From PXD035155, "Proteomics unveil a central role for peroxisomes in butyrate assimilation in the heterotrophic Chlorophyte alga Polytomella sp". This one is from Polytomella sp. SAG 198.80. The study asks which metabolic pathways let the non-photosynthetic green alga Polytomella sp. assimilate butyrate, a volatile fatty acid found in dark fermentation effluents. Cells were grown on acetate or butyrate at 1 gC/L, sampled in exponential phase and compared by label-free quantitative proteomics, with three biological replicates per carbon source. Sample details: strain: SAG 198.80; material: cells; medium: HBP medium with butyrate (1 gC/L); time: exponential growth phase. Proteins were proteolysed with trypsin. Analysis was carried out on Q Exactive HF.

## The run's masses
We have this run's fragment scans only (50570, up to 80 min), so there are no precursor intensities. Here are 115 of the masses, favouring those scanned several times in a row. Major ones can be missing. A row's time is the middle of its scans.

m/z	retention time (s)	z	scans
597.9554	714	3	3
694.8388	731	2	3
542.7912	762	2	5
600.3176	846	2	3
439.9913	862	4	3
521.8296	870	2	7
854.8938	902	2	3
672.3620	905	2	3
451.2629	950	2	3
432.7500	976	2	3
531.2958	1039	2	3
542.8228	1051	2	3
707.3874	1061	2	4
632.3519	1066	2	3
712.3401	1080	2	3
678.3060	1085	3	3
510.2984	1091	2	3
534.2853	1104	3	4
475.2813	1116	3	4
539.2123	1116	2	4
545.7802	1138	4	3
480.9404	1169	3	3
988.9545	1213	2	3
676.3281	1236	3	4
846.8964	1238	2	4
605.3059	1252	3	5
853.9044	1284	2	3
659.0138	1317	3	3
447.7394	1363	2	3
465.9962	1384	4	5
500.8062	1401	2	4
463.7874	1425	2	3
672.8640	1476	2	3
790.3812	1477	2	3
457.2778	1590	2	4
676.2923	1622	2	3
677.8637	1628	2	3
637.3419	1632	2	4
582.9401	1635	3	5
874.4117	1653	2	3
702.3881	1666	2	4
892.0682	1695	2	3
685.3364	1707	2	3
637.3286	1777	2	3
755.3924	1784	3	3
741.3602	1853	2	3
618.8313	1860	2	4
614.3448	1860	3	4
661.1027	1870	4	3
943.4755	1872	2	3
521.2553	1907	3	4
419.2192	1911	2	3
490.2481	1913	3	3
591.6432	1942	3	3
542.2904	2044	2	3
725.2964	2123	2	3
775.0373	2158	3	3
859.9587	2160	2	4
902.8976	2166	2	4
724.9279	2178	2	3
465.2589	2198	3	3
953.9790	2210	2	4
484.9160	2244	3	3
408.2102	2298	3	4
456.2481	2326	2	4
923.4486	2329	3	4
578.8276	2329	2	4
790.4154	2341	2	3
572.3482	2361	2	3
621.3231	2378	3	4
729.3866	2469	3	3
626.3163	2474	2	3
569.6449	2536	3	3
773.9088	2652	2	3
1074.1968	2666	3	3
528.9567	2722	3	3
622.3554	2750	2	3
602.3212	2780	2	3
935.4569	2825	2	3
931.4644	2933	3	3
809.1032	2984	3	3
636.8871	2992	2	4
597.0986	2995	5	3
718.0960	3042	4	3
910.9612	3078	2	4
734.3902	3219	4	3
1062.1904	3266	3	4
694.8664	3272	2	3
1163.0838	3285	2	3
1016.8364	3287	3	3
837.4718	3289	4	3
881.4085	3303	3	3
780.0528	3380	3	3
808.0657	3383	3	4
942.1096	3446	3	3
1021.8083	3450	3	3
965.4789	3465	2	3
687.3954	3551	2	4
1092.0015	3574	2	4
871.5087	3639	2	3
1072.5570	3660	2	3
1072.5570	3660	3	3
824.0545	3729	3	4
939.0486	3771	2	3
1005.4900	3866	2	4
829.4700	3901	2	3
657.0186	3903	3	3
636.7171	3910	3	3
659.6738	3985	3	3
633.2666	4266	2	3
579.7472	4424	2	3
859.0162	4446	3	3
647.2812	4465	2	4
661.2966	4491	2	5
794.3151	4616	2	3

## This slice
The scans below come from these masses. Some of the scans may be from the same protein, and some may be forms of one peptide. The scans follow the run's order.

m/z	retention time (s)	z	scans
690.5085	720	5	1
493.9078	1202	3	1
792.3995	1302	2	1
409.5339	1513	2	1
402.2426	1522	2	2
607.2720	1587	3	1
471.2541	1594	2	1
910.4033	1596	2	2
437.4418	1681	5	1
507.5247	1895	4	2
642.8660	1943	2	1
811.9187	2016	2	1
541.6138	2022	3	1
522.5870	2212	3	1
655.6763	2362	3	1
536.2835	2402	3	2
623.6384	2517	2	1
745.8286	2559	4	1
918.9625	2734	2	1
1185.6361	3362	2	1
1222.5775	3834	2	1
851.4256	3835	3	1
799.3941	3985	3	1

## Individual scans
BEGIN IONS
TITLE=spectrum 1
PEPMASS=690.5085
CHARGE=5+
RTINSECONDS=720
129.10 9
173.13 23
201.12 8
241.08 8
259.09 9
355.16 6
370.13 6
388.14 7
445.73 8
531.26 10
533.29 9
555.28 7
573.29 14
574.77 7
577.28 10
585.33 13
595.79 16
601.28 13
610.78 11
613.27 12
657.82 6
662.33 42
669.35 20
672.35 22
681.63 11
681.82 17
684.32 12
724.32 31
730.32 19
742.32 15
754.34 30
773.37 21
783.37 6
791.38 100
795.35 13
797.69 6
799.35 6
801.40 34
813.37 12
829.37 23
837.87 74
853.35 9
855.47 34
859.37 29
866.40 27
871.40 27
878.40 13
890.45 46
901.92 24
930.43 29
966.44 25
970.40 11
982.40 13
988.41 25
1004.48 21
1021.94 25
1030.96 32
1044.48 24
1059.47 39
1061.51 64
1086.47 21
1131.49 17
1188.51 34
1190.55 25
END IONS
What each peak is: y4 533.29, y5 662.33, y6 791.38, y7 890.45, y7++ 445.73, y8 1004.48, y9 1061.51, y9++ 531.26, y10 1190.55, y14++ 837.87, y15++ 901.92, y16++ 966.44, y17++ 1030.96, y19+++ 754.34, b2 201.12, b5 573.29, b7 801.40, b8 930.43, b9 1059.47, b10 1188.51, y1-H2O 129.10, y6-H2O 773.37, y9-NH3 1044.48, y14-NH3++ 829.37, y17-H2O++ 1021.94, y18-H2O++ 1086.47, b5-H2O 555.28, a2 173.13, internal EE-H2O 241.08, internal EE 259.09, internal EEE-H2O 370.13, internal EEE 388.14
Suggested sequence: TVDKEVEEEEAEEEKPEEEEGNVEEEKEK
Est. probability: 99%
From: Histidine kinase/HSP90-like ATPase domain-containing protein (PPAR00522_LOCUS4329, A0A7S0YC02, Polytomella parva)

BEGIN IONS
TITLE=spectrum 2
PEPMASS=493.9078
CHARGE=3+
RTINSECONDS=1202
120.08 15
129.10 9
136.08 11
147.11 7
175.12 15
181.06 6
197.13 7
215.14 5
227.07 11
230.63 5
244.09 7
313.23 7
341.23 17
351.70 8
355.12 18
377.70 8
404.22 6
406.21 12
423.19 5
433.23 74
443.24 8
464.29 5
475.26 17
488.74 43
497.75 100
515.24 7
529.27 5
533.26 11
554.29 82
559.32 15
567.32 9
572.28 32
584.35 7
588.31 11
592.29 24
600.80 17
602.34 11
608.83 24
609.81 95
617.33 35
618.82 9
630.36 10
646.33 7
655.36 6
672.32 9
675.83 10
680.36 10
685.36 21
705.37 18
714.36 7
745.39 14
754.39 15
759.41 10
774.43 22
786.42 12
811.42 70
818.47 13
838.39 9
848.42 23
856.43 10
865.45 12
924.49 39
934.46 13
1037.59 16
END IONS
What each peak is: y1 175.12, y3++ 230.63, y5++ 351.70, y6 865.45, y6++ 433.23, y7++ 497.75, y8++ 554.29, y10++ 675.83, y3-NH3 443.24, y4-NH3 572.28, y5-NH3 685.36, y6-NH3 848.42, y7-H2O++ 488.74, y9-NH3++ 609.81, b2-H2O 227.07, b3-H2O 355.12, internal DQ 244.09, immonium Y 136.08
Suggested sequence: EDQLEYLEERR
Est. probability: 99%
From: Histidine kinase/HSP90-like ATPase domain-containing protein (PPAR00522_LOCUS4329, A0A7S0YC02, Polytomella parva)
Probable second peptide in the scan: LC[+57.0215]GLLIGHGGQTVR, charge 3, m/z 494.27; its peaks: y6 617.33, y7 754.39, y8 811.42, y10 1037.59

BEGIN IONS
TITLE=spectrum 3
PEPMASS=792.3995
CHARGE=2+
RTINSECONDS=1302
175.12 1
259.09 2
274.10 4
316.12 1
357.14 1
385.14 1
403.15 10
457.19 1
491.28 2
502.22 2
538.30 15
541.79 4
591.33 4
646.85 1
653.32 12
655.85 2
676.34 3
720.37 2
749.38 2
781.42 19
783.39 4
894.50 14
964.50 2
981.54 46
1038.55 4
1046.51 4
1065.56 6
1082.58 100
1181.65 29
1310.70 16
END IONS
What each peak is: y1 175.12, y4 538.30, y5 653.32, y6 781.42, y7 894.50, y8 981.54, y8++ 491.28, y9 1082.58, y9++ 541.79, y10 1181.65, y10++ 591.33, y11 1310.70, y11++ 655.85, y12++ 720.37, b3 274.10, b4 403.15, b5 502.22, y8-NH3 964.50, y9-NH3 1065.56, y11-H2O++ 646.85, b4-H2O 385.14, prec-H2O++ 783.39, internal EE 259.09, internal GEE 316.12
Suggested sequence: SGEEVTSLKDYVTR
Est. probability: 99%
From: Histidine kinase/HSP90-like ATPase domain-containing protein (PPAR00522_LOCUS4329, A0A7S0YC02, Polytomella parva)

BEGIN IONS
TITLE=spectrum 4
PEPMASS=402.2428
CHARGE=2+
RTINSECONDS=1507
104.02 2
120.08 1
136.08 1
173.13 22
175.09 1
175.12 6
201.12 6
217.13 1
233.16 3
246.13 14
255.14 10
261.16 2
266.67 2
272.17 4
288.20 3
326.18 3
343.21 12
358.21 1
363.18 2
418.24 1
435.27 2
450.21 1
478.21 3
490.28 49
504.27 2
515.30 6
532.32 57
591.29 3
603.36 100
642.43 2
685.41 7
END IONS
What each peak is: y1 175.12, y2 272.17, y3 343.21, y4 490.28, y5 603.36, b2 201.12, y2-NH3 255.14, y3-NH3 326.18, a2 173.13, internal LF-CO 233.16, internal LF 261.16, immonium F 120.08
Suggested sequence: SILFAPR
Est. probability: 95%
From: Histidine kinase/HSP90-like ATPase domain-containing protein (PPAR00522_LOCUS4329, A0A7S0YC02, Polytomella parva)

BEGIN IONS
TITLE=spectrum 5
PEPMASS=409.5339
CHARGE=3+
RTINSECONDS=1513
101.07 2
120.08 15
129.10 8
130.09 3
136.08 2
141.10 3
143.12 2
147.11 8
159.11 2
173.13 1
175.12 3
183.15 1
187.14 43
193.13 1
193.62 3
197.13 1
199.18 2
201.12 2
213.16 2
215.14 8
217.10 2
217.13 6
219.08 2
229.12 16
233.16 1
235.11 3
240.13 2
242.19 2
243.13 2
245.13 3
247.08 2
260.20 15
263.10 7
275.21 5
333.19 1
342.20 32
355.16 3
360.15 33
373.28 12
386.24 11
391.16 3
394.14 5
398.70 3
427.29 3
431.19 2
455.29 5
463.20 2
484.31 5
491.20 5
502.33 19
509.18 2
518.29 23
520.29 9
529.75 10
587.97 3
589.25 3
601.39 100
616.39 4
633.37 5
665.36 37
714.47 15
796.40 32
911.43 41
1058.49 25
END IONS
What each peak is: y1 147.11, y2 275.21, y4 518.29, y5 665.36, y5++ 333.19, y6 796.40, y6++ 398.70, y7 911.43, y8 1058.49, y8++ 529.75, b4 431.19, y1-H2O 129.10, y1-NH3 130.09, y3-NH3 386.24, y3-NH3++ 193.62, a2 141.10, internal PFD 360.15, internal FDQ 391.16, internal FDM 394.14, internal PFDM 491.20, immonium Q 101.07, immonium F 120.08
Suggested sequence: APFDMFDQKK
Est. probability: 99%
From: Histidine kinase/HSP90-like ATPase domain-containing protein (PPAR00522_LOCUS4329, A0A7S0YC02, Polytomella parva)

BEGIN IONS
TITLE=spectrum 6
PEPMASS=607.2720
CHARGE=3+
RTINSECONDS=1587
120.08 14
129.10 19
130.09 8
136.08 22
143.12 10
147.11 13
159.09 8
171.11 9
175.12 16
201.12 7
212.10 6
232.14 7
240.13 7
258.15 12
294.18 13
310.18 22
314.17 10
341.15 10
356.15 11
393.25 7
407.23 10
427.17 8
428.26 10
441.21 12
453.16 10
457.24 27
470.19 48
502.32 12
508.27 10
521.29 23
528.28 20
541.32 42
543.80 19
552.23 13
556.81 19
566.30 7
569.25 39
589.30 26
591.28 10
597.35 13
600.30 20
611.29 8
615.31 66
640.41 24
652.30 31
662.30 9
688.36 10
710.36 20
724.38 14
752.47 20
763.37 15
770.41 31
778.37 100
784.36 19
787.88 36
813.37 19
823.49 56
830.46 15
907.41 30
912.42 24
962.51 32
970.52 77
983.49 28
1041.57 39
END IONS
What each peak is: y1 147.11, y2 310.18, y3 457.24, y4 528.28, y5 615.31, y6 778.37, y7 907.41, b2 212.10, b3 341.15, b4 470.19, b5 569.25, y1-H2O 129.10, y1-NH3 130.09, b4-NH3 453.16, b5-NH3 552.23, internal PEE 356.15, immonium F 120.08, immonium Y 136.08
Suggested sequence: NPEEVTNEEYSAFYK
Est. probability: 99%
From: Histidine kinase/HSP90-like ATPase domain-containing protein (PPAR00522_LOCUS4329, A0A7S0YC02, Polytomella parva)

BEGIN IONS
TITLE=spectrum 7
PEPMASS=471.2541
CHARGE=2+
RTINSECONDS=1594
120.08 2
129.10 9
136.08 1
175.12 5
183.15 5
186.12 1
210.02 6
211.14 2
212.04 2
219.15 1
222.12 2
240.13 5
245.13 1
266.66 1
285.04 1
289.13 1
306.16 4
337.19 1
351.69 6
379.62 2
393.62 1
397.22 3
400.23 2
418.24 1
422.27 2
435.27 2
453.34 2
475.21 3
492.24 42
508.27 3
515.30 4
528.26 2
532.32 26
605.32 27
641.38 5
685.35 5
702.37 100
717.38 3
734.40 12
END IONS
What each peak is: y1 175.12, y2 306.16, y3 492.24, y4 605.32, y5 702.37, y5++ 351.69, b2 240.13, b3 337.19, y2-NH3 289.13, y3-NH3 475.21, y5-NH3 685.35, b2-H2O 222.12, internal PI-CO 183.15, internal PI 211.14, internal PIW 397.22, internal PIWM 528.26
Suggested sequence: [-17.0265]-QKPIWMR
Est. probability: 99%
From: Histidine kinase/HSP90-like ATPase domain-containing protein (PPAR00522_LOCUS4329, A0A7S0YC02, Polytomella parva)

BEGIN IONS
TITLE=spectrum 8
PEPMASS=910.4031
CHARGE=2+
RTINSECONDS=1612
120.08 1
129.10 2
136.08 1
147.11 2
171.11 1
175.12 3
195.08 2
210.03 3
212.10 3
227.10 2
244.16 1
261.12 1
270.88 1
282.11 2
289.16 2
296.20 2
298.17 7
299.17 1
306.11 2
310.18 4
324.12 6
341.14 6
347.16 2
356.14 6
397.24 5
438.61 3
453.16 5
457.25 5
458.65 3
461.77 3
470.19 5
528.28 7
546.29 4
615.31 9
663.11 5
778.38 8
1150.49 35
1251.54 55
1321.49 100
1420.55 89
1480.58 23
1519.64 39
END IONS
The same neutral mass as scan 6, in a different charge state and at about the same time. The peaks in common include that scan's b3, b4, y1, y2, y3, y4, y5 and y6.
What each peak is: y1 147.11, y2 310.18, y3 457.25, y4 528.28, y5 615.31, y6 778.38, y9 1150.49, y10 1251.54, b2 212.10, b3 341.14, b4 470.19, y1-H2O 129.10, b2-NH3 195.08, b3-NH3 324.12, b4-NH3 453.16, internal PEE 356.14, immonium F 120.08, immonium Y 136.08
Suggested sequence: NPEEVTNEEYSAFYK
Est. probability: 99%
From: Histidine kinase/HSP90-like ATPase domain-containing protein (PPAR00522_LOCUS4329, A0A7S0YC02, Polytomella parva)

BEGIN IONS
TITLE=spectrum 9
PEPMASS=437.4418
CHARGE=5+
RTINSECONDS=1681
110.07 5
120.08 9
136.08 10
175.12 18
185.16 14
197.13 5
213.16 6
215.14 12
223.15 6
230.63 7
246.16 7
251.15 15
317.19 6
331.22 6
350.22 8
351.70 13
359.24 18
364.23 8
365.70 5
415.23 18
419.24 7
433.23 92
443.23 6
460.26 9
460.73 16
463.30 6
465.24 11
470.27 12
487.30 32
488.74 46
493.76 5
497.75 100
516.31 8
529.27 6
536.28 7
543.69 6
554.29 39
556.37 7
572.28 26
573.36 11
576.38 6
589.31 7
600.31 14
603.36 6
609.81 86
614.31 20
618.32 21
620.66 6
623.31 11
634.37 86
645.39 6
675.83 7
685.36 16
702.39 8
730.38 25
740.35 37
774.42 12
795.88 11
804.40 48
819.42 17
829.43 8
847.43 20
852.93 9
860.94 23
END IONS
Compared with scan 2, this peptide measures about 703.47 Da heavier. Shared peaks include scan 2's y1, y3++, y5++, y6++, y7++, y8++ and y10++.
What each peak is: y1 175.12, y2 331.22, y3 460.26, y3++ 230.63, y4 589.31, y5 702.39, y5++ 351.70, y6++ 433.23, y7++ 497.75, y8++ 554.29, y9++ 618.32, y10++ 675.83, y11++ 740.35, y12++ 804.40, y13++ 860.94, b2 213.16, b4 463.30, b5 576.38, y3-NH3 443.23, y4-NH3 572.28, y5-NH3 685.36, y6-H2O 847.43, y7-H2O++ 488.74, y9-NH3++ 609.81, y12-NH3++ 795.88, a2 185.16, internal LH-CO 223.15, internal LH 251.15, internal VLH 350.22, internal LHL 364.23, immonium H 110.07, immonium Y 136.08
Suggested sequence: IVLHLKEDQLEYLEERR
Est. probability: 99%
From: Histidine kinase/HSP90-like ATPase domain-containing protein (PPAR00522_LOCUS4329, A0A7S0YC02, Polytomella parva)

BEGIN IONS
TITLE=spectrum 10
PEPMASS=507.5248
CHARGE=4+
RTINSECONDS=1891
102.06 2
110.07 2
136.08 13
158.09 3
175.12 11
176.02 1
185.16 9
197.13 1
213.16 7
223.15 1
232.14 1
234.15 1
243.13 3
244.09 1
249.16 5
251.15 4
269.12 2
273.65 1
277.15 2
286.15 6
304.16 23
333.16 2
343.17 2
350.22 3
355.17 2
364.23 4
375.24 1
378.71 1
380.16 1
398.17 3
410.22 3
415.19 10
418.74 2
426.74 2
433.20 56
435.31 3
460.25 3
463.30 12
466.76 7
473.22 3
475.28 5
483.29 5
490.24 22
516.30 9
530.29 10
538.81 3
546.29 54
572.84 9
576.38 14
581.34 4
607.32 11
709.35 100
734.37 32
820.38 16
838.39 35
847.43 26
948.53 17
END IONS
Relative to scan 9, the neutral mass is about 156.10 Da lighter. Recurring here: that scan's b2, b4, b5 and y1. Moved by the same mass, divided by the ion's charge: that scan's y3 to 304.16 (y2 here), y4 to 433.20 (y3 here), y5 to 546.29 (y4 here), y5++ to 273.65 (y4++ here).
What each peak is: y1 175.12, y2 304.16, y3 433.20, y4 546.29, y4++ 273.65, y5 709.35, y6 838.39, b2 213.16, b4 463.30, b5 576.38, b9++ 538.81, y1-NH3 158.09, y2-H2O 286.15, y3-H2O 415.19, y6-H2O 820.38, b9-NH3++ 530.29, a2 185.16, a4 435.31, internal LH-CO 223.15, internal LE 243.13, internal DQ 244.09, internal YL-CO 249.16, internal LH 251.15, internal YL 277.15, internal VLH 350.22, internal LHL 364.23, immonium E 102.06, immonium H 110.07, immonium Y 136.08
Suggested sequence: IVLHLKEDQLEYLEER
Est. probability: 99%
From: Histidine kinase/HSP90-like ATPase domain-containing protein (PPAR00522_LOCUS4329, A0A7S0YC02, Polytomella parva)

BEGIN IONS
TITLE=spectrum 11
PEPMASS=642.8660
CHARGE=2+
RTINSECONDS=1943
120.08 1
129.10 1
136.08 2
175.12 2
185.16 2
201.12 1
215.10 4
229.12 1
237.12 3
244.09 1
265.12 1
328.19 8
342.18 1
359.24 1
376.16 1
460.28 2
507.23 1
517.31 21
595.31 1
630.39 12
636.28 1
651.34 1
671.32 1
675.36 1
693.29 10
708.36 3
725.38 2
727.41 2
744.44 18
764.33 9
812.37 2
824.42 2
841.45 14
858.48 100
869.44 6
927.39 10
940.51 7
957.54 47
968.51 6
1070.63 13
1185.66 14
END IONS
What each peak is: y1 175.12, y3 359.24, y4 460.28, y5 517.31, y6 630.39, y7 744.44, y8 858.48, y9 957.54, y10 1070.63, y11 1185.66, b2 215.10, b3 328.19, y7-NH3 727.41, y8-NH3 841.45, y9-NH3 940.51, internal DL-CO 201.12, internal DL 229.12, internal NNL 342.18
Suggested sequence: VDLVNNLGTIAR
Est. probability: 99%
From: Histidine kinase/HSP90-like ATPase domain-containing protein (PPAR00522_LOCUS4329, A0A7S0YC02, Polytomella parva)

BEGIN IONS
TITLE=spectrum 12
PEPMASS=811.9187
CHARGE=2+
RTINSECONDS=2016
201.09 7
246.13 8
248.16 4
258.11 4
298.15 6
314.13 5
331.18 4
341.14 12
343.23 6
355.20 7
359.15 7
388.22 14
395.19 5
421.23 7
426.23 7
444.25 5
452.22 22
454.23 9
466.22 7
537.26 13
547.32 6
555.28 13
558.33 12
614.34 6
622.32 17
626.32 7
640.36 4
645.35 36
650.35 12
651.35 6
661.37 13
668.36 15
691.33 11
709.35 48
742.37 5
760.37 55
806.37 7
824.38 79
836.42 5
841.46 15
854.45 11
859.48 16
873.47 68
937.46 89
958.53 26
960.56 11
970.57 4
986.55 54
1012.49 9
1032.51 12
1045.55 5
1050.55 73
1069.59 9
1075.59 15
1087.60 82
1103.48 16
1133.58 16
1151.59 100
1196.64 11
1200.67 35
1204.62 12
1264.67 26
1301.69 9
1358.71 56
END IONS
What each peak is: y2 248.16, y3 395.19, y4 452.22, y6 622.32, y7 709.35, y8 824.38, y9 937.46, y10 1050.55, y11 1151.59, y12 1264.67, b2 201.09, b3 258.11, b4 359.15, y4-CH4SO 388.22, y6-CH4SO 558.33, y7-CH4SO 645.35, y8-H2O 806.37, y9-CH4SO 873.47, y10-CH4SO 986.55, y11-CH4SO 1087.60, y11-H2O 1133.58, y12-CH4SO 1200.67, b4-H2O 341.14, b5-H2O 454.23, b6-H2O 555.28, b7-H2O 668.36
Suggested sequence: AEGTLTLIDSGIGM[+15.9949]TK
Est. probability: 99%
From: Histidine kinase/HSP90-like ATPase domain-containing protein (PPAR00522_LOCUS4329, A0A7S0YC02, Polytomella parva)

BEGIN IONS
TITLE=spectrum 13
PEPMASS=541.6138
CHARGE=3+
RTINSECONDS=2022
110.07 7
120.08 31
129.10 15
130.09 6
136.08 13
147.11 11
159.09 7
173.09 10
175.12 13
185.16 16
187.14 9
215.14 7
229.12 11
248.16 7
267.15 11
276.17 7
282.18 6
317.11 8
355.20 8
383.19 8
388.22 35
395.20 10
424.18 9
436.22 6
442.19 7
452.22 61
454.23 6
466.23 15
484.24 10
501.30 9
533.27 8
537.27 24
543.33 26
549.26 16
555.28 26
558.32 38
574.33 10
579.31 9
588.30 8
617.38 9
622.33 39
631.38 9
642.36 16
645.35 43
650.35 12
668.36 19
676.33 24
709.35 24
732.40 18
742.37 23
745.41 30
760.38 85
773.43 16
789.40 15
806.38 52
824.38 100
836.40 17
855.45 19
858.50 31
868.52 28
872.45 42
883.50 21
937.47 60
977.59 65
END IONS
Same neutral mass as scan 12, in a different charge state and at about the same time. Shared peaks include scan 12's y2, y3, y4, y6, y7, y8 and y9.
What each peak is: y1 147.11, y2 248.16, y3 395.20, y4 452.22, y6 622.33, y7 709.35, y8 824.38, y9 937.47, y1-H2O 129.10, y1-NH3 130.09, y4-CH4SO 388.22, y6-CH4SO 558.32, y7-CH4SO 645.35, y8-CH4SO 760.38, y8-H2O 806.38, b5-H2O 454.23, b6-H2O 555.28, b7-H2O 668.36, a2 173.09
Suggested sequence: AEGTLTLIDSGIGM[+15.9949]TK
Est. probability: 99%
From: Histidine kinase/HSP90-like ATPase domain-containing protein (PPAR00522_LOCUS4329, A0A7S0YC02, Polytomella parva)

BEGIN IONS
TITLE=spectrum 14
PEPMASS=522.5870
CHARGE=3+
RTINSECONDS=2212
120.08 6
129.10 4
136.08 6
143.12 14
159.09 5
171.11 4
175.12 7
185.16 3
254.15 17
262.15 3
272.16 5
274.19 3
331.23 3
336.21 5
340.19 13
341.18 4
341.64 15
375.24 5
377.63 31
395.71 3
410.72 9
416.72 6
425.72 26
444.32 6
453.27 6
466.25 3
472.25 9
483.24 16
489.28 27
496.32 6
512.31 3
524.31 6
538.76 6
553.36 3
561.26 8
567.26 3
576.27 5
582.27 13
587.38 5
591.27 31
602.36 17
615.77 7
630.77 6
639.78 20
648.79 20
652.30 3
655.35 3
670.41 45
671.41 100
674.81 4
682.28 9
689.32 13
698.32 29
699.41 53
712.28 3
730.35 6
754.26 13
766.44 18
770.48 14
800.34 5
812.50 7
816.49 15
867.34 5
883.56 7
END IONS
What each peak is: y1 175.12, y2 262.15, y3 375.24, y4 489.28, y5 602.36, y6 699.41, y7 812.50, y8++ 483.24, y10++ 591.27, y11++ 648.79, y12++ 698.32, b2 171.11, b5 472.25, b7 754.26, b8 867.34, y9-H2O++ 538.76, y10-H2O++ 582.27, y11-H2O++ 639.78, y12-H2O++ 689.32, a2 143.12
Suggested sequence: GIVDSEDLPLNISR and a calcium ion in place of two protons (+37.947 Da), position not fixed by the fragments
Est. probability: 90%
From: Histidine kinase/HSP90-like ATPase domain-containing protein (PPAR00522_LOCUS4329, A0A7S0YC02, Polytomella parva)

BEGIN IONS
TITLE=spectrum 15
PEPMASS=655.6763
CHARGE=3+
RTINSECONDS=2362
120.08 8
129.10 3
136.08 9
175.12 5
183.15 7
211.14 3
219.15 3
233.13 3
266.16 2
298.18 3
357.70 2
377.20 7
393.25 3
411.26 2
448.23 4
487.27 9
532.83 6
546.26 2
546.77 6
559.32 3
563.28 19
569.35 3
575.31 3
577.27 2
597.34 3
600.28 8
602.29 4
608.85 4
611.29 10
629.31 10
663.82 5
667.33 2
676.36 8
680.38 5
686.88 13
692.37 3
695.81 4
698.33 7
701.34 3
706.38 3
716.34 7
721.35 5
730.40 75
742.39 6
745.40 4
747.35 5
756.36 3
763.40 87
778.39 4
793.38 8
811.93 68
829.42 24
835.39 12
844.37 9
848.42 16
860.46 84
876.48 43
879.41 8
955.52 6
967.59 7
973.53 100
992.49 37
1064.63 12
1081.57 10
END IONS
What each peak is: y3 377.20, y4 563.28, y5 676.36, y6 763.40, y7 876.48, y8 973.53, y8++ 487.27, b2 266.16, b5 629.31, b6 742.39, b7 829.42, b8 992.49, y1-H2O 129.10, y4-NH3 546.26, y8-H2O 955.52, b5-H2O 611.29, internal PI-CO 183.15, internal PI 211.14, internal PIS 298.18, internal PISL 411.26, internal PISLW 597.34, immonium F 120.08, immonium Y 136.08
Suggested sequence: KHSEFISYPISLWTEK
Est. probability: 99%
From: Histidine kinase/HSP90-like ATPase domain-containing protein (PPAR00522_LOCUS4329, A0A7S0YC02, Polytomella parva)

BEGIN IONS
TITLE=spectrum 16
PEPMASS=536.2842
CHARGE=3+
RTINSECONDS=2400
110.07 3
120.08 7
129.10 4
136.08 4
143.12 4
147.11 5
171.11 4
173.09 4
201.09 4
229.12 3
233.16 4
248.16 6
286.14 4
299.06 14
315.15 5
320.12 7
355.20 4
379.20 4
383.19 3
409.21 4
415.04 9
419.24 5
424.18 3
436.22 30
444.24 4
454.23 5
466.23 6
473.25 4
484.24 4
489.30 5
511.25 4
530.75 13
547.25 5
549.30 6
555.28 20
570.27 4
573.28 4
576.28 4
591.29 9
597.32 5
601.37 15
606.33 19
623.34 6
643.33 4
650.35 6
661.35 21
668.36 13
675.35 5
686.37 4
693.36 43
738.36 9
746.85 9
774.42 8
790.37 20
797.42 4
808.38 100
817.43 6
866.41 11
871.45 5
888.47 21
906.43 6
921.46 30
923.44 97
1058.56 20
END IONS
Compared with scan 13, this peptide measures about 15.99 Da lighter. Recurring here: scan 13's y1 and y2. Shifted by that mass: that scan's y3 to 379.20, y4 to 436.22, y6 to 606.33, y7 to 693.36, y8 to 808.38.
What each peak is: y1 147.11, y2 248.16, y3 379.20, y4 436.22, y5 549.30, y6 606.33, y7 693.36, y8 808.38, y9 921.46, b2 201.09, b6 573.28, b7 686.37, y1-H2O 129.10, y7-H2O 675.35, y8-H2O 790.37, b5-H2O 454.23, b6-H2O 555.28, b7-H2O 668.36, a2 173.09, internal GI-CO 143.12, internal GI 171.11, internal ID 229.12
Suggested sequence: AEGTLTLIDSGIGMTK
Est. probability: 99%
From: Histidine kinase/HSP90-like ATPase domain-containing protein (PPAR00522_LOCUS4329, A0A7S0YC02, Polytomella parva)

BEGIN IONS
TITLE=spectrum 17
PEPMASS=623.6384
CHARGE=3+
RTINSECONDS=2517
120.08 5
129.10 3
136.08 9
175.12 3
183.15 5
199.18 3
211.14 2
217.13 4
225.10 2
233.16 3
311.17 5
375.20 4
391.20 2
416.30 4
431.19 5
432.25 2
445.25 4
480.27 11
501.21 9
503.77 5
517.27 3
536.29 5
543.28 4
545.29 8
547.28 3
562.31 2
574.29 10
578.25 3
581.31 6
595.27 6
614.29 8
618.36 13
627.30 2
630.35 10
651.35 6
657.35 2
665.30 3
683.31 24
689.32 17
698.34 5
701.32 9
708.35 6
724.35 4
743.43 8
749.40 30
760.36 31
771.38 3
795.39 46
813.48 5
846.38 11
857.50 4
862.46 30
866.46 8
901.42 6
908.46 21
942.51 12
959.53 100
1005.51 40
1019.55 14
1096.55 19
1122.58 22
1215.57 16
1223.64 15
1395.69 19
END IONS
What each peak is: y4 595.27, y5 708.35, y6 795.39, y7 908.46, y8 1005.51, b2 225.10, b4 501.21, b5 614.29, b6 701.32, y1-H2O 129.10, y4-NH3 578.25, y12-H2O++ 749.40, b6-H2O 683.31, b7-H2O 846.38, immonium F 120.08, immonium Y 136.08
Suggested sequence: HSEFISYPISLW[+31.9898]TEK
Est. probability: 85%
Other candidates: another sequence or form, probability 15%
From: Histidine kinase/HSP90-like ATPase domain-containing protein (PPAR00522_LOCUS4329, A0A7S0YC02, Polytomella parva)

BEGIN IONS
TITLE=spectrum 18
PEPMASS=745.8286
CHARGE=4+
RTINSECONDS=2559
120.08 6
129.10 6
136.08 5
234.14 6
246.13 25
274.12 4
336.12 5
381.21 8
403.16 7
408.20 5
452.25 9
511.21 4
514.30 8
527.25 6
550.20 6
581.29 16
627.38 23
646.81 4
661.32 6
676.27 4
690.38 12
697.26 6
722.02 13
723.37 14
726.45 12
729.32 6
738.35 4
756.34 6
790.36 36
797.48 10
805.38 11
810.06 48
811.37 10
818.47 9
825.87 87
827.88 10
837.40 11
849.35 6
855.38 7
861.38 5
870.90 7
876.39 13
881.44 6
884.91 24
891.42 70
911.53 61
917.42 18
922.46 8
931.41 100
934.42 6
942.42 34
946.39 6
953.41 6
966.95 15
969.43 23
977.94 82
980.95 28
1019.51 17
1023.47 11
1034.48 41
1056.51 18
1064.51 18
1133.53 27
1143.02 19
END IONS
What each peak is: y2 234.14, y3 381.21, y4 452.25, y5 581.29, y7 891.42, y8 1019.51, y13++ 827.88, y14++ 884.91, y15++ 942.42, y16++ 977.94, y17++ 1034.48, b2 274.12, b3 403.16, b4 550.20, b5 697.26, y1-H2O 129.10, y14-NH3++ 876.39, y16-NH3++ 969.43, y19-H2O++ 1133.53, a2 246.13, immonium F 120.08, immonium Y 136.08
Suggested sequence: C[+57.0215]LEM[+15.9949]FSEIADNKDDYNKFYEAFSK
Est. probability: 99%
From: Histidine kinase/HSP90-like ATPase domain-containing protein (PPAR00522_LOCUS4329, A0A7S0YC02, Polytomella parva)

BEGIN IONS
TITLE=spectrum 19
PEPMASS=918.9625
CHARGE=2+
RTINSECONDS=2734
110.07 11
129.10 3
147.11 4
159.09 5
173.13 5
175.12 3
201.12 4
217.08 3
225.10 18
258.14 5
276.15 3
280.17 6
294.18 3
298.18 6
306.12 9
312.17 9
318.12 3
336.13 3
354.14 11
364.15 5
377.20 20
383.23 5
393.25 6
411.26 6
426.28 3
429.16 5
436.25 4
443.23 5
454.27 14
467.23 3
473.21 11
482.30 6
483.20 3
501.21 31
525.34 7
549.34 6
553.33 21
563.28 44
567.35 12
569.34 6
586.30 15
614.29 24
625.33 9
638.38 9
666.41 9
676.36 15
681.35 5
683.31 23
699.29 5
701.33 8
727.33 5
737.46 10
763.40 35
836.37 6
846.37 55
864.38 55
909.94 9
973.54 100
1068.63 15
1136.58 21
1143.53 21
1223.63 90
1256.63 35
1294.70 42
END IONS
Relative to scan 17, the neutral mass is about 31.98 Da lighter. Recurring here: scan 17's b2, b4, b5 and b6. Shifted by that mass: scan 17's y4 to 563.28, y5 to 676.36, y6 to 763.40, y8 to 973.54.
What each peak is: y1 147.11, y2 276.15, y3 377.20, y4 563.28, y5 676.36, y6 763.40, y8 973.54, y9 1136.58, y10 1223.63, b2 225.10, b3 354.14, b4 501.21, b5 614.29, b6 701.33, b7 864.38, y1-H2O 129.10, y2-H2O 258.14, b3-H2O 336.13, b4-H2O 483.20, b6-H2O 683.31, b7-H2O 846.37, b10-H2O 1143.53, b11-H2O 1256.63, a4 473.21, a5 586.30, prec-H2O++ 909.94, internal IS-CO 173.13, internal IS 201.12, internal SE 217.08, internal PIS-H2O 280.17, internal PIS 298.18, internal SEF 364.15, internal PISL 411.26, immonium H 110.07, immonium W 159.09
Suggested sequence: HSEFISYPISLWTEK
Est. probability: 99%
From: Histidine kinase/HSP90-like ATPase domain-containing protein (PPAR00522_LOCUS4329, A0A7S0YC02, Polytomella parva)

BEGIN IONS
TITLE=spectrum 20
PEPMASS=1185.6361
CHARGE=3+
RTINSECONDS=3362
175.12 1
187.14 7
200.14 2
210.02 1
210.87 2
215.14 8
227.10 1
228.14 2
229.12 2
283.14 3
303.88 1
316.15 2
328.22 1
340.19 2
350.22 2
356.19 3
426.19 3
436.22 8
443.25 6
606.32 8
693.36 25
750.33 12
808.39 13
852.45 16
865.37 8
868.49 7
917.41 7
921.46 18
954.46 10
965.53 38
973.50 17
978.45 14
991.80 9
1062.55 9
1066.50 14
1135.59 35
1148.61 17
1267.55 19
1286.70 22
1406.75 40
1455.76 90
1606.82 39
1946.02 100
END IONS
What each peak is: y4 436.22, y6 606.32, y7 693.36, y8 808.39, y9 921.46, y11 1135.59, y14 1406.75, y16 1606.82, y19 1946.02, y19++ 973.50, y27++ 1455.76, b2 215.14, b3 328.22, b4 443.25, b17-H2O++ 965.53, a2 187.14, internal KA 200.14, internal GIG 228.14, internal LD 229.12, internal LDS 316.15, internal IHV 350.22
Suggested sequence: TLLDSNPELYIHVIPNKAEGTLTLIDSGIGMTK via the M+1 peak
Est. probability: 85%
Other candidates: another sequence or form, probability 15%
From: Histidine kinase/HSP90-like ATPase domain-containing protein (PPAR00522_LOCUS4329, A0A7S0YC02, Polytomella parva)

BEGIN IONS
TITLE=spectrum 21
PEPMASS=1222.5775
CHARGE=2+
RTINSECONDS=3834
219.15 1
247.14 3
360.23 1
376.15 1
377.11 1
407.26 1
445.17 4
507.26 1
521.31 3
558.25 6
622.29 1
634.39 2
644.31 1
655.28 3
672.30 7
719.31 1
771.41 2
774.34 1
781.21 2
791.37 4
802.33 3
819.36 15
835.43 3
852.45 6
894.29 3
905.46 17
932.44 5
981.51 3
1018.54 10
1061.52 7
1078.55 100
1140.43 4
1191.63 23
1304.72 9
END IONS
What each peak is: y3 407.26, y4 521.31, y5 634.39, y6 852.45, y7 981.51, y8 1078.55, y9 1191.63, y10 1304.72, b2 247.14, b3 360.23, b4 507.26, b5 622.29, b9 1140.43, y6-NH3 835.43, y8-NH3 1061.52, b6-NH3 719.31, a2 219.15, internal IM[+15.9949]D 376.15, internal M[+15.9949]DN 377.11, internal PEW[+31.9898] 445.17, internal IPEW[+31.9898] 558.25, internal PEW[+31.9898]LN 672.30, internal PEW[+31.9898]LNF 819.36
Suggested sequence: VFIM[+15.9949]DNC[+57.0215]EDIIPEW[+31.9898]LNFIK
Est. probability: 90%
From: Histidine kinase/HSP90-like ATPase domain-containing protein (PPAR00522_LOCUS4329, A0A7S0YC02, Polytomella parva)

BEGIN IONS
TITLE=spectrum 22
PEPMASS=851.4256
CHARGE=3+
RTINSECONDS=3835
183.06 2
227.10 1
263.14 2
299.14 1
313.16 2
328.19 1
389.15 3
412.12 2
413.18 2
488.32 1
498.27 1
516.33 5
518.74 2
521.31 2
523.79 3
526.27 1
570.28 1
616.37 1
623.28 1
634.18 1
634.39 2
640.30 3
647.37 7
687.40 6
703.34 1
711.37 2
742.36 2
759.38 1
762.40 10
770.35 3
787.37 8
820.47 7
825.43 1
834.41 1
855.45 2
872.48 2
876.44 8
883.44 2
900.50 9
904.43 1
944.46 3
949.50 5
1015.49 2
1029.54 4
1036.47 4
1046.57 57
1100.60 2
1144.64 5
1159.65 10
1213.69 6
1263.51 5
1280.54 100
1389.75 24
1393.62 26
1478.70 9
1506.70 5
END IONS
What each peak is: y4 521.31, y5 634.39, y6 820.47, y7 949.50, y8 1046.57, y8++ 523.79, y9 1159.65, b4 516.33, b5 647.37, b6 762.40, b7 876.44, b8 1036.47, b8++ 518.74, b10 1280.54, b11 1393.62, b12 1506.70, y8-NH3 1029.54, b10-NH3 1263.51, internal PE 227.10, internal PEW 413.18, internal IPEW 526.27, internal PEWLN 640.30, internal PEWLNF 787.37
Suggested sequence: RVFIMDNC[+57.0215]EDIIPEWLNFIK
Est. probability: 99%
From: Histidine kinase/HSP90-like ATPase domain-containing protein (PPAR00522_LOCUS4329, A0A7S0YC02, Polytomella parva)

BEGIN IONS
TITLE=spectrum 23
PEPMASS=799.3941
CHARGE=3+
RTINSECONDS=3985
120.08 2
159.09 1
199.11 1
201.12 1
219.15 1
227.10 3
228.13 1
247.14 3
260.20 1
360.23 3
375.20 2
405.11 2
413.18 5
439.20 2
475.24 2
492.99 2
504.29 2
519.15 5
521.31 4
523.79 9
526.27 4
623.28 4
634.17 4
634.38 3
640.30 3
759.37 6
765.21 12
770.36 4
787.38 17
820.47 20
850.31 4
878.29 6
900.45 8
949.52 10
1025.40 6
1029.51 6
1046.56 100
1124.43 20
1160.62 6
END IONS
Against scan 22, this peptide measures about 156.09 Da lighter. Shared peaks include that scan's y4, y5, y6, y7, y8 and y8++. Moved by the same mass: that scan's b4 to 360.23 (b3 here), b10 to 1124.43 (b9 here).
What each peak is: y2 260.20, y4 521.31, y5 634.38, y6 820.47, y7 949.52, y8 1046.56, y8++ 523.79, b2 247.14, b3 360.23, b9 1124.43, y4-NH3 504.29, a2 219.15, internal PE-CO 199.11, internal PE 227.10, internal LN 228.13, internal LNF 375.20, internal C[+57.0215]ED 405.11, internal PEW 413.18, internal DNC[+57.0215]E 519.15, internal IPEW 526.27, internal PEWLNF 787.38, immonium F 120.08, immonium W 159.09
Suggested sequence: VFIMDNC[+57.0215]EDIIPEWLNFIK
Est. probability: 99%
From: Histidine kinase/HSP90-like ATPase domain-containing protein (PPAR00522_LOCUS4329, A0A7S0YC02, Polytomella parva)

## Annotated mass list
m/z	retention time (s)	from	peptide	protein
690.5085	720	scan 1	TVDKEVEEEEAEEEKPEEEEGNVEEEKEK	Histidine kinase/HSP90-like ATPase domain-containing protein (A0A7S0YC02)
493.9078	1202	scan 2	EDQLEYLEERR	Histidine kinase/HSP90-like ATPase domain-containing protein (A0A7S0YC02)
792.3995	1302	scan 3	SGEEVTSLKDYVTR	Histidine kinase/HSP90-like ATPase domain-containing protein (A0A7S0YC02)
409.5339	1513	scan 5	APFDMFDQKK	Histidine kinase/HSP90-like ATPase domain-containing protein (A0A7S0YC02)
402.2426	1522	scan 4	SILFAPR	Histidine kinase/HSP90-like ATPase domain-containing protein (A0A7S0YC02)
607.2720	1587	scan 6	NPEEVTNEEYSAFYK	Histidine kinase/HSP90-like ATPase domain-containing protein (A0A7S0YC02)
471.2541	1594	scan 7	[-17.0265]-QKPIWMR	Histidine kinase/HSP90-like ATPase domain-containing protein (A0A7S0YC02)
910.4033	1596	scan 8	NPEEVTNEEYSAFYK	Histidine kinase/HSP90-like ATPase domain-containing protein (A0A7S0YC02)
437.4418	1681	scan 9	IVLHLKEDQLEYLEERR	Histidine kinase/HSP90-like ATPase domain-containing protein (A0A7S0YC02)
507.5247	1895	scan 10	IVLHLKEDQLEYLEER	Histidine kinase/HSP90-like ATPase domain-containing protein (A0A7S0YC02)
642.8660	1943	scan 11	VDLVNNLGTIAR	Histidine kinase/HSP90-like ATPase domain-containing protein (A0A7S0YC02)
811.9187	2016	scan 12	AEGTLTLIDSGIGM[+15.9949]TK	Histidine kinase/HSP90-like ATPase domain-containing protein (A0A7S0YC02)
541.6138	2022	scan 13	AEGTLTLIDSGIGM[+15.9949]TK	Histidine kinase/HSP90-like ATPase domain-containing protein (A0A7S0YC02)
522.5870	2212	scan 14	GIVDSEDLPLNISR, carrying a calcium ion in place of two protons (+37.947 Da) at an undetermined site	Histidine kinase/HSP90-like ATPase domain-containing protein (A0A7S0YC02)
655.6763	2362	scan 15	KHSEFISYPISLWTEK	Histidine kinase/HSP90-like ATPase domain-containing protein (A0A7S0YC02)
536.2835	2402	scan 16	AEGTLTLIDSGIGMTK	Histidine kinase/HSP90-like ATPase domain-containing protein (A0A7S0YC02)
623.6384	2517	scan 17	HSEFISYPISLW[+31.9898]TEK	Histidine kinase/HSP90-like ATPase domain-containing protein (A0A7S0YC02)
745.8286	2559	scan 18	C[+57.0215]LEM[+15.9949]FSEIADNKDDYNKFYEAFSK	Histidine kinase/HSP90-like ATPase domain-containing protein (A0A7S0YC02)
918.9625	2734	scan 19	HSEFISYPISLWTEK	Histidine kinase/HSP90-like ATPase domain-containing protein (A0A7S0YC02)
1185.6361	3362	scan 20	TLLDSNPELYIHVIPNKAEGTLTLIDSGIGMTK via the M+1 peak	Histidine kinase/HSP90-like ATPase domain-containing protein (A0A7S0YC02)
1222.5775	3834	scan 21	VFIM[+15.9949]DNC[+57.0215]EDIIPEW[+31.9898]LNFIK	Histidine kinase/HSP90-like ATPase domain-containing protein (A0A7S0YC02)
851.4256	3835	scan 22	RVFIMDNC[+57.0215]EDIIPEWLNFIK	Histidine kinase/HSP90-like ATPase domain-containing protein (A0A7S0YC02)
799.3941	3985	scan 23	VFIMDNC[+57.0215]EDIIPEWLNFIK	Histidine kinase/HSP90-like ATPase domain-containing protein (A0A7S0YC02)

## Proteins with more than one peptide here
- Scans 1, 2, 3, 4, 5, 6, 7, 8, 9, 10, 11, 12, 13, 14, 15, 16, 17, 18, 19, 20, 21, 22 and 23: 18 peptides of Histidine kinase/HSP90-like ATPase domain-containing protein (PPAR00522_LOCUS4329, A0A7S0YC02, Polytomella parva). These scans cover residues 55-99, 174-190, 197-241, 262-283, 308-314, 316-325, 336-369, 389-412 and 439-452 of its 699 residues.